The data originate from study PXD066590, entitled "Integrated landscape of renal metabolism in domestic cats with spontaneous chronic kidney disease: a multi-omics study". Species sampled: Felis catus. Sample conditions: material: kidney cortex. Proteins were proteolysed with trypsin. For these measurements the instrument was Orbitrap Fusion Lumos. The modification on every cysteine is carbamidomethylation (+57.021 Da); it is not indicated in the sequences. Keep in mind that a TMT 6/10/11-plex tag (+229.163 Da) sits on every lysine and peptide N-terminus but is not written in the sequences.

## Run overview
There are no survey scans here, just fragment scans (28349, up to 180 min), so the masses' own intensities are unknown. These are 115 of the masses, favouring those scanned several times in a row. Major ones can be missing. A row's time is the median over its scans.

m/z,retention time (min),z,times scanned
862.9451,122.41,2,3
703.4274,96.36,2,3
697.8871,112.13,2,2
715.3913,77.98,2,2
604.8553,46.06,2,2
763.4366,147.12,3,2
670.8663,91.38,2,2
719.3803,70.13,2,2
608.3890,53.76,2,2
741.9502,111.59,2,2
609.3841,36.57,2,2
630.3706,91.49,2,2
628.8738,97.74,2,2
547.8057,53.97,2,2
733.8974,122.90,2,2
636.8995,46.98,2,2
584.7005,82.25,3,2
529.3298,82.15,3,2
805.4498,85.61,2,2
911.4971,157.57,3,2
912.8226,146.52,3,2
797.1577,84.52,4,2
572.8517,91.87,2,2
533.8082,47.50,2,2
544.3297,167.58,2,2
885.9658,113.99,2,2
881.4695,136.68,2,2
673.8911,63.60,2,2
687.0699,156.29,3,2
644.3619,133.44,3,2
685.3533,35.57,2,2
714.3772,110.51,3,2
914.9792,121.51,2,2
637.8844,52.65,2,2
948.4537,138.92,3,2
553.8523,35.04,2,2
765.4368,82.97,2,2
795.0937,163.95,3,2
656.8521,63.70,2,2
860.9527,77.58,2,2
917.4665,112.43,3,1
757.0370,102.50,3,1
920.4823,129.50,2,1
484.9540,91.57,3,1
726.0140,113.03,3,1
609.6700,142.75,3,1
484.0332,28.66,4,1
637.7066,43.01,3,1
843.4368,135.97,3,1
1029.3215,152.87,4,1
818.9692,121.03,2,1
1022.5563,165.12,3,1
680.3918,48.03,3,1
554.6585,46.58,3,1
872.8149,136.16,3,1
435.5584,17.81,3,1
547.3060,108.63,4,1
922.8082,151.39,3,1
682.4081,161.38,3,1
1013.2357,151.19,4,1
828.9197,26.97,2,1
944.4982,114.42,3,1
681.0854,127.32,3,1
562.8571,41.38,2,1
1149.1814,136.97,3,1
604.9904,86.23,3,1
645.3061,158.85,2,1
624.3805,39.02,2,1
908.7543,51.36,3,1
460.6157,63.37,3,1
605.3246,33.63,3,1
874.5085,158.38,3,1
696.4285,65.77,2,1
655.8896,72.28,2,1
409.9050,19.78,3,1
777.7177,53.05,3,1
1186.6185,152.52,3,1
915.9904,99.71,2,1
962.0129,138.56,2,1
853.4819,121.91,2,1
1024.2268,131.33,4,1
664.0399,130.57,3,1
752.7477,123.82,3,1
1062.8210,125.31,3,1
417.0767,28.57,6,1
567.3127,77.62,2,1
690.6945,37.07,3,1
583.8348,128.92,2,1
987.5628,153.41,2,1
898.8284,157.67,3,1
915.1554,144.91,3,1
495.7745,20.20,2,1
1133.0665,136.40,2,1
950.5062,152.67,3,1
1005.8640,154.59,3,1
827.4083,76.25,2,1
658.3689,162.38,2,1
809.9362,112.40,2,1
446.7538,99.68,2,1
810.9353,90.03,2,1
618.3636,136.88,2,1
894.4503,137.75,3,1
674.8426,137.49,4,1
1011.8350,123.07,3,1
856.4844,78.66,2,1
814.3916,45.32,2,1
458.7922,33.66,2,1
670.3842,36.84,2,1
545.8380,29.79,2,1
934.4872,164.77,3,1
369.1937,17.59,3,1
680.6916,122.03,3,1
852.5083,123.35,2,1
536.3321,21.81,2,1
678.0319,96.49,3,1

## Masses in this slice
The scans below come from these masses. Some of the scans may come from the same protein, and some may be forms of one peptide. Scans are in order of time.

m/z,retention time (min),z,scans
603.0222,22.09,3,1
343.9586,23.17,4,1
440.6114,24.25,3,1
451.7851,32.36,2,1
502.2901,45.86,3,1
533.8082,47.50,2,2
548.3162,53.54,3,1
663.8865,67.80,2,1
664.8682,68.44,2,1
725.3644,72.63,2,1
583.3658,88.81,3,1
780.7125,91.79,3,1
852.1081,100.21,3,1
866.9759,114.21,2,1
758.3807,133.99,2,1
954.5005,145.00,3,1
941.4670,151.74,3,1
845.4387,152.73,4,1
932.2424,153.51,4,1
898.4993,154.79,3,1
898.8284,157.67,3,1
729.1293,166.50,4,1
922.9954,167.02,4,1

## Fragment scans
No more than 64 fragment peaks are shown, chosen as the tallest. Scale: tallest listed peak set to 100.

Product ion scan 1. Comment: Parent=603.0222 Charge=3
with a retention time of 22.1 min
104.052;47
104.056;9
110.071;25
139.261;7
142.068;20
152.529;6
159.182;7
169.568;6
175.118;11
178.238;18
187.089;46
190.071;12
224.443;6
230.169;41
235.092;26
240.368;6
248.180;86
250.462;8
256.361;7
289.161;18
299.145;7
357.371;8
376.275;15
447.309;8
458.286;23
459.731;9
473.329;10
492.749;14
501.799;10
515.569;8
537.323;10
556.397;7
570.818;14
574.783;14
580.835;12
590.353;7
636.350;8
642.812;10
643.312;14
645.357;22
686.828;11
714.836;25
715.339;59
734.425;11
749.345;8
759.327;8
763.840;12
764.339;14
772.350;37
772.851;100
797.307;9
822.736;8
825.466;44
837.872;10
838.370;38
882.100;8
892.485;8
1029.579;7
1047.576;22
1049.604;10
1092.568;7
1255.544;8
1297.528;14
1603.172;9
Best candidate: KQAESASEAAK (prob. 90%)
Source protein: B-cell receptor-associated protein (BCAP31, A0ABI7VTQ7)
Assignments: {"y1": 376.275, "y2": 447.309, "y5": 734.425, "y7": 892.485, "y9": 1092.568, "b4^2+": 458.286, "b5^2+": 501.799, "b6^2+": 537.323, "b7^2+": 580.835, "b8^2+": 645.357, "b8-H2O^2+": 636.350, "cleaved tag": 230.169}

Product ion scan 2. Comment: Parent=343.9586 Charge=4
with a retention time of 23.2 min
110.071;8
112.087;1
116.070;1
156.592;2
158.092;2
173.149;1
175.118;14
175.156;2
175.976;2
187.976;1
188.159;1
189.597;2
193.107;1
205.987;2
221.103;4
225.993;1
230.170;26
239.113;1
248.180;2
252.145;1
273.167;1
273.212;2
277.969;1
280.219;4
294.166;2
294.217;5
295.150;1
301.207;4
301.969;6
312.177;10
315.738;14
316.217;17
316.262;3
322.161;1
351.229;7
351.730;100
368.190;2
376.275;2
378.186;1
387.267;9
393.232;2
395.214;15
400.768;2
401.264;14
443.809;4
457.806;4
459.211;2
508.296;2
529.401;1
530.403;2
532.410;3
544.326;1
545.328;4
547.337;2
Best candidate: KDVLM[+15.9949]HR (prob. 99%)
Source protein: Cytosolic non-specific dipeptidase (CNDP2, A0ABI7X4T6)
Assignments: {"y1": 175.118, "y2": 312.177, "y2^2+": 156.592, "y3": 459.211, "b1^2+": 294.217, "b2^2+": 351.730, "b3^2+": 401.264, "b4^2+": 457.806, "y1-NH3": 158.092, "y2-H2O": 294.166, "y2-NH3": 295.150, "y3-CH4SO": 395.214, "y4-CH4SO": 508.296, "imm. H": 110.071, "imm. R-NH3": 112.087, "cleaved tag": 230.170}

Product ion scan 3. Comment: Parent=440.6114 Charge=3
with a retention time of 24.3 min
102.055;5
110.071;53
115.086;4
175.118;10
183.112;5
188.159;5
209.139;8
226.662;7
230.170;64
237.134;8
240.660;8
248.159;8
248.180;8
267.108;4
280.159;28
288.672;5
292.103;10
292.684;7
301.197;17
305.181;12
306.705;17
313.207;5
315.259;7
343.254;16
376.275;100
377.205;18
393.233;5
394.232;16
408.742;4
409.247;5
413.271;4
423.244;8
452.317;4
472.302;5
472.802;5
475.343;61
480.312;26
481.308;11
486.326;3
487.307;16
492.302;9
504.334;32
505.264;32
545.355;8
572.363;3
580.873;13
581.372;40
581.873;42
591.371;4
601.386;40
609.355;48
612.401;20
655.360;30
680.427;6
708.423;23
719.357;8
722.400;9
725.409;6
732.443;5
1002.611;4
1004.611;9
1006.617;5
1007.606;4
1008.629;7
Best candidate: IHEVHVK (prob. 99%)
Source protein: FAD-dependent oxidoreductase domain-containing protein 1 (FOXRED1, A0ABI7YWZ9)
Assignments: {"y1": 376.275, "y2": 475.343, "y3": 612.401, "y3^2+": 306.705, "b1": 343.254, "b2": 480.312, "b2^2+": 240.660, "b3": 609.355, "b3^2+": 305.181, "b4": 708.423, "b5^2+": 423.244, "a1": 315.259, "a2": 452.317, "a4": 680.427, "int(VH-CO)": 209.139, "int(VH)": 237.134, "int(HE)": 267.108, "imm. E": 102.055, "imm. H": 110.071, "cleaved tag": 230.170}

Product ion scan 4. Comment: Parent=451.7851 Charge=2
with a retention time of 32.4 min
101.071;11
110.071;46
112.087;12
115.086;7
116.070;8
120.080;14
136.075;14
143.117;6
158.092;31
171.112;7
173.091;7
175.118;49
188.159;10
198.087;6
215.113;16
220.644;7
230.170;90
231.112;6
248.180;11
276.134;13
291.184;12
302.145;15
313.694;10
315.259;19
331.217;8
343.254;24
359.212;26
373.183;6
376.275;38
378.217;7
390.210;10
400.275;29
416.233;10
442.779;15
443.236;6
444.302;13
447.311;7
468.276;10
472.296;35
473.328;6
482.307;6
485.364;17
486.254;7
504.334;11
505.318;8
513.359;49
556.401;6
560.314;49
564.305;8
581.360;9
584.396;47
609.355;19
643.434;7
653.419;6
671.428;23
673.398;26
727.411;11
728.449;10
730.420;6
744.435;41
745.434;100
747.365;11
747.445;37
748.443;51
Best candidate: LGIASGR (prob. 95%)
Source protein: Folate hydrolase 1 (FOLH1, A0ABI7Y0K5)
Assignments: {"y1": 175.118, "y4": 390.210, "y6": 560.314, "b1": 343.254, "b2": 400.275, "b3": 513.359, "b4": 584.396, "b5": 671.428, "b6": 728.449, "y1-NH3": 158.092, "y2-NH3": 215.113, "y3-NH3": 302.145, "y4-NH3": 373.183, "b5-H2O": 653.419, "a1": 315.259, "a3": 485.364, "a4": 556.401, "a5": 643.434, "prec-H2O^2+": 442.779, "imm. R-NH3": 112.087, "cleaved tag": 230.170}

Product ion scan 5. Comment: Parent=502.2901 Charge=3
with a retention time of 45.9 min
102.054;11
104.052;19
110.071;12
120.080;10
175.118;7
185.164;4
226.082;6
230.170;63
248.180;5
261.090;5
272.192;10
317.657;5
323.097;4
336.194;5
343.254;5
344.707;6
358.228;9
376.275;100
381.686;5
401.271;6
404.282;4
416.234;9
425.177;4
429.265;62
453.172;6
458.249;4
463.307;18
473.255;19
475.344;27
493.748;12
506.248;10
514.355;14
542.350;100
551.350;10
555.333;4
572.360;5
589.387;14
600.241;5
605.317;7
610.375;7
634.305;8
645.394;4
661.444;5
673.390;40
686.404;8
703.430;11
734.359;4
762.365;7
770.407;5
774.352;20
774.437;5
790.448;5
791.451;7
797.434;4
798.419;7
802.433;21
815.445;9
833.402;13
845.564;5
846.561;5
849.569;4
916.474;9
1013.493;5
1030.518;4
Best candidate: GAAIMENNVK (prob. 99%)
Source protein: FAD-dependent oxidoreductase domain-containing protein 1 (FOXRED1, A0ABI7YWZ9)
Assignments: {"y1": 376.275, "y2": 475.344, "y3": 589.387, "y4": 703.430, "b2": 358.228, "b3": 429.265, "b4": 542.350, "b5": 673.390, "b6": 802.433, "b7": 916.474, "b8": 1030.518, "y3-NH3": 572.360, "y4-NH3": 686.404, "y5-NH3": 815.445, "y6-H2O^2+": 473.255, "b8-NH3": 1013.493, "a3": 401.271, "a4": 514.355, "a5": 645.394, "a6": 774.437, "int(ME)": 261.090, "imm. E": 102.054, "imm. M": 104.052, "cleaved tag": 230.170}

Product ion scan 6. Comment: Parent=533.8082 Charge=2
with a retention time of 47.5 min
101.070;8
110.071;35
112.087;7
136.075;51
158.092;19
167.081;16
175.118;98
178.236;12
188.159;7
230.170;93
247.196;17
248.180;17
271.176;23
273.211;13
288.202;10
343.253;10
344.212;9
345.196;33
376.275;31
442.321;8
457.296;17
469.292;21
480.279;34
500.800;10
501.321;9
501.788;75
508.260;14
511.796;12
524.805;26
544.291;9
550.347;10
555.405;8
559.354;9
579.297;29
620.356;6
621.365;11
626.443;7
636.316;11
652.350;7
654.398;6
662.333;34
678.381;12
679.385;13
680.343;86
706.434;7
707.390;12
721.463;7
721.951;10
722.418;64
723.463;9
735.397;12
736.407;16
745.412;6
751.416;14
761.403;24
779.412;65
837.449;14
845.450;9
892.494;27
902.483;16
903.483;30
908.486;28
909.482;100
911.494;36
Best candidate: DYATVLR (prob. 99%)
Source protein: Folate hydrolase 1 (FOLH1, A0ABI7Y0K5)
Assignments: {"y1": 175.118, "y2": 288.202, "y5": 559.354, "y6": 722.418, "b1": 345.196, "b2": 508.260, "b3": 579.297, "b4": 680.343, "b5": 779.412, "b6": 892.494, "y1-NH3": 158.092, "y2-NH3": 271.176, "b4-H2O": 662.333, "b5-H2O": 761.403, "a4": 652.350, "a5": 751.416, "prec-H2O^2+": 524.805, "imm. R-NH3": 112.087, "imm. Y": 136.075, "cleaved tag": 230.170}

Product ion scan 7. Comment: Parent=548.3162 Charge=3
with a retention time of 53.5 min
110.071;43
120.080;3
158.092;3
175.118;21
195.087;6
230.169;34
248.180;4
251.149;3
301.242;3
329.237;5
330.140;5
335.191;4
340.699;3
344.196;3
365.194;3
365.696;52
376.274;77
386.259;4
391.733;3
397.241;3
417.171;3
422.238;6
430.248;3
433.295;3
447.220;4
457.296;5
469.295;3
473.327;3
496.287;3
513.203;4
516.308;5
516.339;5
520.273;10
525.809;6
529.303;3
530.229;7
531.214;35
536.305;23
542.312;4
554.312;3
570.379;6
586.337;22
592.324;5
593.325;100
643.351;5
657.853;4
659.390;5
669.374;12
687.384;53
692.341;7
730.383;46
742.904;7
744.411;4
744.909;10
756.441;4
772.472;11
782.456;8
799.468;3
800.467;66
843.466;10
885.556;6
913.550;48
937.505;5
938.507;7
Best candidate: VGAETLLHGCK (prob. 99%)
Source protein: Cytosolic non-specific dipeptidase (CNDP2, A0ABI7X4T6)
Assignments: {"y1": 376.274, "y2": 536.305, "y3": 593.325, "y4": 730.383, "y4^2+": 365.696, "y5": 843.466, "y5^2+": 422.238, "y7^2+": 529.303, "y10^2+": 657.853, "b1": 329.237, "b2": 386.259, "b3": 457.296, "b4": 586.337, "b5": 687.384, "b6": 800.467, "b7": 913.550, "b8^2+": 525.809, "b5-H2O": 669.374, "b6-H2O": 782.456, "a1": 301.242, "a5": 659.390, "a6": 772.472, "a7": 885.556, "prec-H2O^3+": 542.312, "int(HG)": 195.087, "int(LH)": 251.149, "imm. H": 110.071, "cleaved tag": 230.169}

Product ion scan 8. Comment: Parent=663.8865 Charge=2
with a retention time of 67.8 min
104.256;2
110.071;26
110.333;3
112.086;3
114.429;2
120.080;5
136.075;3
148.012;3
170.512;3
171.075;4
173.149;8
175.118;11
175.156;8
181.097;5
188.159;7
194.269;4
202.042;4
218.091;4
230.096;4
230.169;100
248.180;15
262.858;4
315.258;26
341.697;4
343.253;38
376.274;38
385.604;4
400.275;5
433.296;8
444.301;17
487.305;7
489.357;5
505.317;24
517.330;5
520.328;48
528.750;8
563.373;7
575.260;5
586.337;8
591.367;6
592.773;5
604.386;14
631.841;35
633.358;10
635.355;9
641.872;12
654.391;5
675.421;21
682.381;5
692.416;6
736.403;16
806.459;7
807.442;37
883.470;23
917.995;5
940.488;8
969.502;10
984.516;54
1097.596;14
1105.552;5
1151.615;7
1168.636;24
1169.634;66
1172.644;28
Best candidate: ITFTDSGK (prob. 99%)
Source protein: Envelope polyprotein (env, I7HEG6)
Assignments: {"y1": 376.274, "y2": 433.296, "y3": 520.328, "y4": 635.355, "y5": 736.403, "y6": 883.470, "y7": 984.516, "b1": 343.253, "b2": 444.301, "b3": 591.367, "b4": 692.416, "b5": 807.442, "a1": 315.258, "a3": 563.373, "imm. F": 120.080, "cleaved tag": 230.169}

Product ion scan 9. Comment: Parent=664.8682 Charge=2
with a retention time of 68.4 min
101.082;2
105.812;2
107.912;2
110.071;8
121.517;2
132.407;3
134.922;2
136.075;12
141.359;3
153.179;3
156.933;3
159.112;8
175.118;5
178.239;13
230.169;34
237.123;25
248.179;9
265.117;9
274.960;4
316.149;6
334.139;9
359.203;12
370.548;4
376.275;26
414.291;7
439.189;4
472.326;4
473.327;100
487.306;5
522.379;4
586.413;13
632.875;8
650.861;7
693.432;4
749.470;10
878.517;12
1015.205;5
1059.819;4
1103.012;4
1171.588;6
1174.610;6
Best candidate: not identified

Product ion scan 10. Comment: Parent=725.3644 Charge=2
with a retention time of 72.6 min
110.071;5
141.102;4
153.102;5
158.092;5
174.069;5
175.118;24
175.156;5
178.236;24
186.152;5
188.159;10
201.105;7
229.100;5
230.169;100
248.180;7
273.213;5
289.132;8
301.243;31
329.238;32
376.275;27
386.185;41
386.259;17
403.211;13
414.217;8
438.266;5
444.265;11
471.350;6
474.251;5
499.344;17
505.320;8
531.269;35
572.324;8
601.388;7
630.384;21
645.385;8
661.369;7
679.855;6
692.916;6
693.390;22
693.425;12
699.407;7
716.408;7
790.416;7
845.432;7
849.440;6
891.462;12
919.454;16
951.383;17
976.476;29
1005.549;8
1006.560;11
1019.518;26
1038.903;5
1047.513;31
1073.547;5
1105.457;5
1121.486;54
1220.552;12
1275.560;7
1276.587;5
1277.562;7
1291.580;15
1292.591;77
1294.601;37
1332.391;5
Best candidate: VGLMCEGAPMR (prob. 99%)
Source protein: Aminomethyltransferase (AMT, A0ABI7ZV58)
Assignments: {"y1": 175.118, "y3": 403.211, "y4": 474.251, "y5": 531.269, "y8": 951.383, "y10": 1121.486, "b1": 329.238, "b2": 386.259, "b3": 499.344, "b4": 630.384, "b5": 790.416, "b6": 919.454, "b7": 976.476, "b8": 1047.513, "y1-NH3": 158.092, "y2-NH3": 289.132, "y3-NH3": 386.185, "a1": 301.243, "a3": 471.350, "a6": 891.462, "a8": 1019.518, "int(PM-CO)": 201.105, "int(PM)": 229.100, "cleaved tag": 230.169}

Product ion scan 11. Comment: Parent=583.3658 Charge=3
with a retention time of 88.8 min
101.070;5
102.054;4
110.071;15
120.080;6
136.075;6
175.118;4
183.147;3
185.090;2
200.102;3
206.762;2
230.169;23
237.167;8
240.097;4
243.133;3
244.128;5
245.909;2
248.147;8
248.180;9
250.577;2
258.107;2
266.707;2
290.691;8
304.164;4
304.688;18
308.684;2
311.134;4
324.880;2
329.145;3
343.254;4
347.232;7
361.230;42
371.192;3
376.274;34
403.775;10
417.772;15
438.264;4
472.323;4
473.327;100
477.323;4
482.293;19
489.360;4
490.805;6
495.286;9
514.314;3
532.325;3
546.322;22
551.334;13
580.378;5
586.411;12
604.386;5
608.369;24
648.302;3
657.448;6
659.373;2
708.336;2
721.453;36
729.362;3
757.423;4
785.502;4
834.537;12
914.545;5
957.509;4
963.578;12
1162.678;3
Best candidate: AHGLLIEQALPK (prob. 99%)
Source protein: 5'-nucleotidase (NT5C3A, A0ABI7WGX9)
Assignments: {"y1": 376.274, "y2": 473.327, "y2^2+": 237.167, "y3": 586.411, "y4": 657.448, "y5": 785.502, "y6": 914.545, "y7^2+": 514.314, "b2": 438.264, "b3": 495.286, "b3^2+": 248.147, "b4": 608.369, "b4^2+": 304.688, "b5": 721.453, "b5^2+": 361.230, "b6": 834.537, "b6^2+": 417.772, "b7": 963.578, "b7^2+": 482.293, "b8^2+": 546.322, "b9": 1162.678, "a4": 580.378, "int(QA)": 200.102, "int(EQ-H2O)": 240.097, "int(IE)": 243.133, "int(EQ)": 258.107, "int(EQA-H2O)": 311.134, "int(EQA)": 329.145, "int(IEQ)": 371.192, "imm. Q": 101.070, "imm. E": 102.054, "imm. H": 110.071, "cleaved tag": 230.169}

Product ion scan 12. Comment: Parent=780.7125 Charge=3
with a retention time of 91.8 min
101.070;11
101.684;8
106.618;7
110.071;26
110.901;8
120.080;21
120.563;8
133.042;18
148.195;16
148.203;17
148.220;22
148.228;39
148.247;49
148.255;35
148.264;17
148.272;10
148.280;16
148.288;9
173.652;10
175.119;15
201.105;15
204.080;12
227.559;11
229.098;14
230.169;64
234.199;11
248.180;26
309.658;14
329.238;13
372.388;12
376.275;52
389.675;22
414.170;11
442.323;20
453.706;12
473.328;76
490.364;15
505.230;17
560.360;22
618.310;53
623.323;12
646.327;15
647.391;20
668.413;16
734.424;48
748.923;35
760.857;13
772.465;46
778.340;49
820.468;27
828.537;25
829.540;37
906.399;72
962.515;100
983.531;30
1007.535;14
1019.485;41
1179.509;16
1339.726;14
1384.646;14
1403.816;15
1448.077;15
Best candidate: DCLCQLCAQPMSSSPK (prob. 99%)
Source protein: Actin binding LIM protein 1 (ABLIM1, A0ABI7WTD5)
Assignments: {"y1": 376.275, "y2": 473.328, "y3": 560.360, "y4": 647.391, "y5": 734.424, "y7": 962.515, "b2": 505.230, "b3": 618.310, "b4": 778.340, "b5": 906.399, "b6": 1019.485, "b7": 1179.509, "imm. Q": 101.070, "imm. C(cam)": 133.042, "cleaved tag": 230.169}

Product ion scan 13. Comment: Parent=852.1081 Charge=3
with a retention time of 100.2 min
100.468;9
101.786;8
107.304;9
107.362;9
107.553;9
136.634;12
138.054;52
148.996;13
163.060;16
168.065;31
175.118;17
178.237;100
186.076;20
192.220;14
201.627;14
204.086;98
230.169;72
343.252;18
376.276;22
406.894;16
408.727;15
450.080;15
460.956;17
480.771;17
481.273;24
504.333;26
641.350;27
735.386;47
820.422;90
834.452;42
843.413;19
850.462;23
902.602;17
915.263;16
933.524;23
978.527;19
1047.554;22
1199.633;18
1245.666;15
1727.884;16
Best candidate: GGYVEVVNM[+15.9949]DPAVQSQMQK (prob. 99%)
Source protein: alanine transaminase (GPT, A0ABI7VSH9)
Assignments: {"y1": 376.276, "y2": 504.333, "y5": 850.462, "y6": 978.527, "y9": 1245.666, "b5": 735.386, "b6": 834.452, "b7": 933.524, "b8": 1047.554, "b15-CH4SO": 1727.884, "cleaved tag": 230.169}

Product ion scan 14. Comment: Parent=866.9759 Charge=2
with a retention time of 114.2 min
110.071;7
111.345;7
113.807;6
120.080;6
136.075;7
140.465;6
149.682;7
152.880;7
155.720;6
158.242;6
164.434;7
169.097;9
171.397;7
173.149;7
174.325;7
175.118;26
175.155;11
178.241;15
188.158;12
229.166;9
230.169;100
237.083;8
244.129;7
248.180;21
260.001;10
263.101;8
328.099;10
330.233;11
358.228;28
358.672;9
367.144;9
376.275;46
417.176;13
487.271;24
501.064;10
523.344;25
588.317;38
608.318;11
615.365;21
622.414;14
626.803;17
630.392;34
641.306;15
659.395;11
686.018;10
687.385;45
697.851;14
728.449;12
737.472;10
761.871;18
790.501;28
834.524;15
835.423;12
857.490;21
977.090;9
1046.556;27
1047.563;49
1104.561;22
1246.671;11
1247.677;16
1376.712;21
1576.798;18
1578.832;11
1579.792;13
Best candidate: QETVPFGDAVLATR (prob. 90%)
Source protein: Glutamine-dependent NAD(+) synthetase (NADSYN1, A0ABI7W2E5)
Assignments: {"y1": 175.118, "y6": 630.392, "y10": 1046.556, "y12": 1246.671, "b1": 358.228, "b2": 487.271, "b3": 588.317, "b4": 687.385, "a1": 330.233, "a4": 659.395, "int(PFGD)": 417.176, "imm. F": 120.080, "cleaved tag": 230.169, "y12 iso1": 1247.677}

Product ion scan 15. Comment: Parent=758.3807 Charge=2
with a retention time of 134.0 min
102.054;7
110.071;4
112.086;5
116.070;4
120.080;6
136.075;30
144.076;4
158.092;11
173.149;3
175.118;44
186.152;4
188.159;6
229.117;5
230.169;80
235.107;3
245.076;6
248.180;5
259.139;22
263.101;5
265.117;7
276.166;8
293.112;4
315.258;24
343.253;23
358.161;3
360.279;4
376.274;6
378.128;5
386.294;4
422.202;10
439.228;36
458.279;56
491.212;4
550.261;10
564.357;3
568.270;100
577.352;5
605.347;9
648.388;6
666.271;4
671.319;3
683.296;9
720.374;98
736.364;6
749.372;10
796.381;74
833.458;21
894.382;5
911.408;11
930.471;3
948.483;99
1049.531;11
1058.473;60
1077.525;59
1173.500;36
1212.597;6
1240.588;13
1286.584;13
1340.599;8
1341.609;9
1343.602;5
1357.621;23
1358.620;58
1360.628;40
Best candidate: IDFDLDEYTR (prob. 99%)
Source protein: Cytosolic non-specific dipeptidase (CNDP2, A0ABI7X4T6)
Assignments: {"y1": 175.118, "y2": 276.166, "y3": 439.228, "y4": 568.270, "y5": 683.296, "y6": 796.381, "y7": 911.408, "y8": 1058.473, "y9": 1173.500, "b1": 343.253, "b2": 458.279, "b3": 605.347, "b4": 720.374, "b5": 833.458, "b6": 948.483, "b7": 1077.525, "b8": 1240.588, "y1-NH3": 158.092, "y2-NH3": 259.139, "y3-NH3": 422.202, "y4-H2O": 550.261, "y5-NH3": 666.271, "y7-NH3": 894.382, "b6-H2O": 930.471, "a1": 315.258, "a3": 577.352, "a7": 1049.531, "a8": 1212.597, "prec-H2O^2+": 749.372, "int(DL)": 229.117, "int(DF-CO)": 235.107, "int(DE)": 245.076, "int(DF)": 263.101, "int(YT)": 265.117, "int(EY)": 293.112, "int(LDE)": 358.161, "int(DFD)": 378.128, "int(DFDL)": 491.212, "imm. E": 102.054, "imm. R-NH3": 112.086, "imm. F": 120.080, "imm. Y": 136.075, "cleaved tag": 230.169}

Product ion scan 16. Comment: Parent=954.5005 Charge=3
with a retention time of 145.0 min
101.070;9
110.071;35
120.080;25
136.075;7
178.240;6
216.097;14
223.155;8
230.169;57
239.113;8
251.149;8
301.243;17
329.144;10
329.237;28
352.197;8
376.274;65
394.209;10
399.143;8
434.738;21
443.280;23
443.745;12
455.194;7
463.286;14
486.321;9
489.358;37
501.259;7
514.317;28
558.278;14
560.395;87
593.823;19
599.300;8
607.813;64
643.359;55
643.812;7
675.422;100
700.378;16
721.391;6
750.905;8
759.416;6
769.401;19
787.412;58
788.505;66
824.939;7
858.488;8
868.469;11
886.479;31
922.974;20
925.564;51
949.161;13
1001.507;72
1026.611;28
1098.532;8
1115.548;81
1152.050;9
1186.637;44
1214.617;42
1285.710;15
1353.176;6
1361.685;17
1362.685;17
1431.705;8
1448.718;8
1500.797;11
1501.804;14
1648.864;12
Best candidate: VNAEGSVDNVFSQVCTHLDALK (prob. 99%)
Source protein: Adenylate kinase isoenzyme 1 (AK1, A0ABI8ALV9)
Assignments: {"y1": 376.274, "y2": 489.358, "y3": 560.395, "y4": 675.422, "y5": 788.505, "y6": 925.564, "y6^2+": 463.286, "y7": 1026.611, "y8": 1186.637, "y8^2+": 593.823, "y9": 1285.710, "y11": 1500.797, "y11^2+": 750.905, "b1": 329.237, "b2": 443.280, "b3": 514.317, "b4": 643.359, "b5": 700.378, "b6": 787.412, "b7": 886.479, "b8": 1001.507, "b9": 1115.548, "b10": 1214.617, "b11": 1361.685, "b12": 1448.718, "b6-H2O": 769.401, "b7-H2O": 868.469, "b9-NH3": 1098.532, "a1": 301.243, "a3": 486.321, "a6": 759.416, "a7": 858.488, "int(SQ)": 216.097, "int(HL-CO)": 223.155, "int(TH)": 239.113, "int(HL)": 251.149, "int(VDN)": 329.144, "int(THL)": 352.197, "int(CTH)": 399.143, "imm. Q": 101.070, "imm. H": 110.071, "imm. F": 120.080, "cleaved tag": 230.169, "b11 iso1": 1362.685, "y11 iso1": 1501.804}

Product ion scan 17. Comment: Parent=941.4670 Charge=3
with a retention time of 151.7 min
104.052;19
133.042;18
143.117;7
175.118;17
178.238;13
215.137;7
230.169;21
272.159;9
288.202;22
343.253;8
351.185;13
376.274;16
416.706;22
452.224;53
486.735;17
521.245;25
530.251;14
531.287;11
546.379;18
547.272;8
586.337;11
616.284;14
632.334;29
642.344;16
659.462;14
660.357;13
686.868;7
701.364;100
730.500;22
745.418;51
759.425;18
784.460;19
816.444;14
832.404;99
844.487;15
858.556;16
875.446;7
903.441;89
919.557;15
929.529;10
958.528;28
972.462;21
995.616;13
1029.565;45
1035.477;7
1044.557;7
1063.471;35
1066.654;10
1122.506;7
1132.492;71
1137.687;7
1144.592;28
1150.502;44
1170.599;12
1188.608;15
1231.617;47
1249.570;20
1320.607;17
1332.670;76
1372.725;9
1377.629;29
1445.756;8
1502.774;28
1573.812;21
Best candidate: LNEDMACSVAGITSDANVLTNELR (prob. 99%)
Source protein: Proteasome subunit alpha type (PSMA4, A0ABI7XGJ2)
Assignments: {"y1": 175.118, "y2": 288.202, "y4": 531.287, "y5": 632.334, "y6": 745.418, "y7": 844.487, "y8": 958.528, "y9": 1029.565, "y10": 1144.592, "y11": 1231.617, "y12": 1332.670, "y13": 1445.756, "y14": 1502.774, "y15": 1573.812, "b1": 343.253, "b3": 586.337, "b4": 701.364, "b5": 832.404, "b6": 903.441, "b7": 1063.471, "b8": 1150.502, "b9": 1249.570, "b10": 1320.607, "b11": 1377.629, "b8-H2O": 1132.492, "a6": 875.446, "a7": 1035.477, "a8": 1122.506, "int(IT)": 215.137, "int(GIT)": 272.159, "imm. M": 104.052, "imm. C(cam)": 133.042, "cleaved tag": 230.169}
Likely interfering peptide: MGEIVGLDGSIAVTLAAHQAIGLK (3+), giving y1 376.274, y3 546.379, b3 547.272, y4 659.462, b4 660.357, y5 730.500, b5 759.425, b6 816.444, y6 858.556, b7 929.529, y7 995.616, b8 1044.557, y8 1066.654, y9 1137.687, b10 1188.608, b12 1372.725

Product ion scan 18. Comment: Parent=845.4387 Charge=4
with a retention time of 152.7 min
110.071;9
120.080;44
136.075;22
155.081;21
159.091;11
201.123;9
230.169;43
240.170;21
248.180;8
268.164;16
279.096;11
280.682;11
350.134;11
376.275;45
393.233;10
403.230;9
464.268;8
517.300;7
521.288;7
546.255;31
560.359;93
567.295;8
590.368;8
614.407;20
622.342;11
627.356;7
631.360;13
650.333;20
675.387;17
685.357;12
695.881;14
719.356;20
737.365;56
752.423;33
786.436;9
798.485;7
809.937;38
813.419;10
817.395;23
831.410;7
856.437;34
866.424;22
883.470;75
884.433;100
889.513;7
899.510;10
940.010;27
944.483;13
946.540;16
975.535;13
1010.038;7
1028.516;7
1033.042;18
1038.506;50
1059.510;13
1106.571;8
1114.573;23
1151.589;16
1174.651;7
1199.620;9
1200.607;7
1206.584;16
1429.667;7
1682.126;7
Best candidate: YAGESFPGIYDALFDIENKDDPSK (prob. 99%)
Source protein: Folate hydrolase 1 (FOLH1, A0ABI7Y0K5)
Assignments: {"y1": 376.275, "y3": 560.359, "y3^2+": 280.682, "y4": 675.387, "y7^2+": 631.360, "y8^2+": 695.881, "y9^2+": 752.423, "y10^2+": 809.937, "y11^2+": 883.470, "y12^2+": 940.010, "y13^2+": 975.535, "y14^2+": 1033.042, "y15^2+": 1114.573, "y17^2+": 1199.620, "b1": 393.233, "b2": 464.268, "b3": 521.288, "b4": 650.333, "b5": 737.365, "b6": 884.433, "b8": 1038.506, "b9": 1151.589, "b11": 1429.667, "b5-H2O": 719.356, "b6-H2O": 866.424, "a4": 622.342, "a6": 856.437, "int(PG)": 155.081, "int(PGI)": 268.164, "int(YD)": 279.096, "int(YDA)": 350.134, "int(PGIYD)": 546.255, "imm. F": 120.080, "imm. Y": 136.075, "cleaved tag": 230.169}

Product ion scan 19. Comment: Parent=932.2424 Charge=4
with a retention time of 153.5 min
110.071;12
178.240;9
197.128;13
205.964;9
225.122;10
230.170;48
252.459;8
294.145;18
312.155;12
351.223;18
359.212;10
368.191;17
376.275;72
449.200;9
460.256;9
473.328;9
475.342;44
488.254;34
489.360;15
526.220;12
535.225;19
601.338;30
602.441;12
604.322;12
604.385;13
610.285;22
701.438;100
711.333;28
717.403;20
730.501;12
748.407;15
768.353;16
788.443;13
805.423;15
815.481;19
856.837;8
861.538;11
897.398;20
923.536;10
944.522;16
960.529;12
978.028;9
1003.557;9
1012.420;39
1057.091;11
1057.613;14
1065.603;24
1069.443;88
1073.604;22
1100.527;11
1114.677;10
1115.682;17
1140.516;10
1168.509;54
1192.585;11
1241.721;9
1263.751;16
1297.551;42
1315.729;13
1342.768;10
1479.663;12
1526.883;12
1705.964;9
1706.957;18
Best candidate: CGYTGEDGVEISVPAAGAVHLATALLENPEVK (prob. 99%)
Source protein: Aminomethyltransferase (AMT, A0ABI7ZV58)
Assignments: {"y1": 376.275, "y2": 475.342, "y3": 604.385, "y4": 701.438, "y4^2+": 351.223, "y5": 815.481, "y6": 944.522, "y7": 1057.613, "y9": 1241.721, "y10": 1342.768, "y12": 1526.883, "y19^2+": 1065.603, "b3": 610.285, "b4": 711.333, "b5": 768.353, "b6": 897.398, "b7": 1012.420, "b8": 1069.443, "b9": 1168.509, "b10": 1297.551, "b20^2+": 1100.527, "b22^2+": 1192.585, "y19-NH3^2+": 1057.091, "b12-H2O": 1479.663, "a9": 1140.516, "int(VP)": 197.128, "int(PAAGA)": 368.191, "imm. H": 110.071, "cleaved tag": 230.170}
Likely interfering peptide: EEIFGPVMQILK (2+), giving b2 488.254, y2 489.360, b3 601.338, y3 602.441, y4 730.501, b4 748.407, b5 805.423, y5 861.538, y8 1114.677

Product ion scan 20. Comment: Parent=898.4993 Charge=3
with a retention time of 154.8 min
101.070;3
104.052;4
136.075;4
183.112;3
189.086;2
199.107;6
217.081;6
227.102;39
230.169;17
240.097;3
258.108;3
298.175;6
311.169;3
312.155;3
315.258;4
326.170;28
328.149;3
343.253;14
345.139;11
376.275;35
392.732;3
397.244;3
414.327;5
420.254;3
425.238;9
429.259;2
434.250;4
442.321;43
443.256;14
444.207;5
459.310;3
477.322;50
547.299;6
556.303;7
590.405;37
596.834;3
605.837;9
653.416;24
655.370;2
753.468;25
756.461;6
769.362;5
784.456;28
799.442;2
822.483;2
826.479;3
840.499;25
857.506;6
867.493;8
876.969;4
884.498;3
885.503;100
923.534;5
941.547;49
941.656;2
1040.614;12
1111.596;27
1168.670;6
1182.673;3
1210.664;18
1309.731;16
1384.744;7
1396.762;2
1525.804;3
Best candidate: LVPNMTPEVVSEQVTSYLTK (prob. 99%)
Source protein: Cytosolic non-specific dipeptidase (CNDP2, A0ABI7X4T6)
Assignments: {"y1": 376.275, "y2": 477.322, "y3": 590.405, "y4": 753.468, "y5": 840.499, "y6": 941.547, "y7": 1040.614, "y8": 1168.670, "y10": 1384.744, "b1": 343.253, "b2": 442.321, "b4": 653.416, "b5": 784.456, "b6": 885.503, "b8": 1111.596, "b9": 1210.664, "b10": 1309.731, "b11": 1396.762, "b12": 1525.804, "y2-H2O": 459.310, "y5-H2O": 822.483, "y6-H2O": 923.534, "b6-H2O": 867.493, "a1": 315.258, "a2": 414.327, "a5": 756.461, "a6": 857.506, "a9": 1182.673, "int(TS)": 189.086, "int(TP)": 199.107, "int(SE)": 217.081, "int(PE)": 227.102, "int(EQ-H2O)": 240.097, "int(EQ)": 258.108, "int(VPN)": 311.169, "int(PEV)": 326.170, "int(TPE)": 328.149, "int(SEQ)": 345.139, "int(PEVV)": 425.238, "int(VSEQ)": 444.207, "imm. Q": 101.070, "imm. M": 104.052, "imm. Y": 136.075, "cleaved tag": 230.169}

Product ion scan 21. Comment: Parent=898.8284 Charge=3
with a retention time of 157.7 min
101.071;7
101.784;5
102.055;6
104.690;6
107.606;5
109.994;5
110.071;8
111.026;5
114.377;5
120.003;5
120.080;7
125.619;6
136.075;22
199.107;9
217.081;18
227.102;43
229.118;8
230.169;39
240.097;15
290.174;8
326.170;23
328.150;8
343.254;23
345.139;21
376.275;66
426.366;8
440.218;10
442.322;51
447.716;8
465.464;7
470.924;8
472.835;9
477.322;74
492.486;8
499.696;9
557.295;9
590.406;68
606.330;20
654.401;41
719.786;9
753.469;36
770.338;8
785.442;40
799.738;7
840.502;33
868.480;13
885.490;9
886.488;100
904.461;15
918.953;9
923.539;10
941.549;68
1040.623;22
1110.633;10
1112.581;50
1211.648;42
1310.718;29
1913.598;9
Compared with scan 20, this peptide measures about 0.99 Da heavier. Recurring here: that scan's b2, y1, y2, y3, y4, y5, y6 and y7. Shifted by that mass: that scan's b4 to 654.401, b5 to 785.442, b6 to 886.488, b8 to 1112.581, b9 to 1211.648.
Best candidate: LVPN[+0.9840]MTPEVVSEQVTSYLTK (prob. 98%)
Source protein: Cytosolic non-specific dipeptidase (CNDP2, A0ABI7X4T6)
Assignments: {"y1": 376.275, "y2": 477.322, "y3": 590.406, "y4": 753.469, "y5": 840.502, "y6": 941.549, "y7": 1040.623, "b1": 343.254, "b2": 442.322, "b4": 654.401, "b5": 785.442, "b6": 886.488, "b8": 1112.581, "b9": 1211.648, "b10": 1310.718, "y6-H2O": 923.539, "b6-H2O": 868.480, "int(TP)": 199.107, "int(SE)": 217.081, "int(PE)": 227.102, "int(EV)": 229.118, "int(PEV)": 326.170, "int(TPE)": 328.150, "int(SEQ)": 345.139, "imm. Q": 101.071, "imm. E": 102.055, "imm. Y": 136.075, "cleaved tag": 230.169}

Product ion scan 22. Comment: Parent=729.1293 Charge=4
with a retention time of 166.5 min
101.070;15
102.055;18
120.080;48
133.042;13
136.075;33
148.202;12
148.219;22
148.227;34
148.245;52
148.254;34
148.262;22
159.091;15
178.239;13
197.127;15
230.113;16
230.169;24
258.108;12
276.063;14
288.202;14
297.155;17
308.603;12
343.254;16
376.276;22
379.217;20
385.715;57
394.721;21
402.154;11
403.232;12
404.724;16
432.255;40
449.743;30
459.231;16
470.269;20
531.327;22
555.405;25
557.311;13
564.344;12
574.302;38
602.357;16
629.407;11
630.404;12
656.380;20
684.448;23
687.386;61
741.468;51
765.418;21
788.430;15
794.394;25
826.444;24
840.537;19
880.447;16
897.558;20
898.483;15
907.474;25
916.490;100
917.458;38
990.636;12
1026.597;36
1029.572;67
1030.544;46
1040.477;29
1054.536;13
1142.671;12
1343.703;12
Best candidate: no peptide assigned

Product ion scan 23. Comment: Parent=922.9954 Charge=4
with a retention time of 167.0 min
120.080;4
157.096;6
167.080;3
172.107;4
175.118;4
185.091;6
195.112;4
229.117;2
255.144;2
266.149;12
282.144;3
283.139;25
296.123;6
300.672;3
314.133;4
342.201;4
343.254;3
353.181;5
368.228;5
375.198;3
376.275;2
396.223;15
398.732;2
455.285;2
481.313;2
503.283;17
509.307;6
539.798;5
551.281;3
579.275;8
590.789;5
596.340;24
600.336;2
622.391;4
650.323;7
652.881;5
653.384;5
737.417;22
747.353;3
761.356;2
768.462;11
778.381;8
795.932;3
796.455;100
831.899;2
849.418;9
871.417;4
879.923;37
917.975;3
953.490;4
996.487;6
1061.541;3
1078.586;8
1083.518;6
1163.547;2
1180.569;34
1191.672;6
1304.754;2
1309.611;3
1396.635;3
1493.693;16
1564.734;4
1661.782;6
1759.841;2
Best candidate: LCPPVPGQLLLDLVVSPPAPSEPSFAQFQAER (prob. 99%)
Source protein: alanine transaminase (GPT, A0ABI7VSH9)
Assignments: {"y1": 175.118, "y3": 375.198, "y5": 650.323, "y6": 778.381, "y7": 849.418, "y8": 996.487, "y9": 1083.518, "y10": 1180.569, "y10^2+": 590.789, "y11": 1309.611, "y12": 1396.635, "y13": 1493.693, "y13^2+": 747.353, "y14": 1564.734, "y15": 1661.782, "y16^2+": 879.923, "b1": 343.254, "b2": 503.283, "b3": 600.336, "b5": 796.455, "b8": 1078.586, "b9": 1191.672, "b10": 1304.754, "y6-NH3": 761.356, "y10-NH3": 1163.547, "y16-NH3^2+": 871.417, "a5": 768.462, "int(SP-CO)": 157.096, "int(SP-H2O)": 167.080, "int(SP)": 185.091, "int(PP)": 195.112, "int(LD)": 229.117, "int(PPA)": 266.149, "int(SPP)": 282.144, "int(PGQ)": 283.139, "int(PSE-H2O)": 296.123, "int(PSE)": 314.133, "int(LLD)": 342.201, "int(SPPA)": 353.181, "int(PGQL)": 396.223, "int(LLLD)": 455.285, "int(PGQLL)": 509.307, "int(PPAPSE)": 579.275, "int(PGQLLL)": 622.391, "imm. F": 120.080}

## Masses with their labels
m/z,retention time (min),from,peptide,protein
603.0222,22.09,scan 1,KQAESASEAAK,BCAP31
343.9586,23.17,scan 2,KDVLM[+15.9949]HR,CNDP2
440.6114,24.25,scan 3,IHEVHVK,FOXRED1
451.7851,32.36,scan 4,LGIASGR,FOLH1
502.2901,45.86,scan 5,GAAIMENNVK,FOXRED1
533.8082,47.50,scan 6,DYATVLR,FOLH1
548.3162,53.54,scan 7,VGAETLLHGCK,CNDP2
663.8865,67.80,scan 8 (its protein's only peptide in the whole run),ITFTDSGK,env (rests on one peptide)
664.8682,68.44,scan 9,unlabelled,-
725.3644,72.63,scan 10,VGLMCEGAPMR,AMT
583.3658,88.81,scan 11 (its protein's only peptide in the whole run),AHGLLIEQALPK,NT5C3A (rests on one peptide)
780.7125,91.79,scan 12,DCLCQLCAQPMSSSPK,ABLIM1
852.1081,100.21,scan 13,GGYVEVVNM[+15.9949]DPAVQSQMQK,GPT
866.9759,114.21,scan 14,QETVPFGDAVLATR,NADSYN1
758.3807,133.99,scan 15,IDFDLDEYTR,CNDP2
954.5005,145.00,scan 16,VNAEGSVDNVFSQVCTHLDALK,AK1
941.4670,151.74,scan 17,LNEDMACSVAGITSDANVLTNELR,PSMA4
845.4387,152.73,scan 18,YAGESFPGIYDALFDIENKDDPSK,FOLH1
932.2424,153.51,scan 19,CGYTGEDGVEISVPAAGAVHLATALLENPEVK,AMT
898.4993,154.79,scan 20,LVPNMTPEVVSEQVTSYLTK,CNDP2
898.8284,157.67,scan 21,LVPN[+0.9840]MTPEVVSEQVTSYLTK,CNDP2
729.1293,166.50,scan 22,unlabelled,-
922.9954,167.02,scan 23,LCPPVPGQLLLDLVVSPPAPSEPSFAQFQAER,GPT

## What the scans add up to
- Scans 2, 7, 15, 20 and 21: 4 peptides of Cytosolic non-specific dipeptidase (CNDP2, A0ABI7X4T6). These scans cover residues 280-289, 291-308 and 344-363 of its 475 residues.
- Scans 3 and 5: 2 peptides of FAD-dependent oxidoreductase domain-containing protein 1 (FOXRED1, A0ABI7YWZ9). These scans cover residues 208-217 and 307-313 of its 527 residues.
- Scans 4, 6 and 18: 3 peptides of Folate hydrolase 1 (FOLH1, A0ABI7Y0K5). These scans cover residues 529-535, 600-606 and 701-724 of its 751 residues.
- Scans 10 and 19: 2 peptides of Aminomethyltransferase (AMT, A0ABI7ZV58). These scans cover residues 223-254 and 321-331 of its 403 residues.
- Scans 13 and 23: 2 peptides of alanine transaminase (GPT, A0ABI7VSH9). These scans cover residues 324-342 and 348-379 of its 557 residues.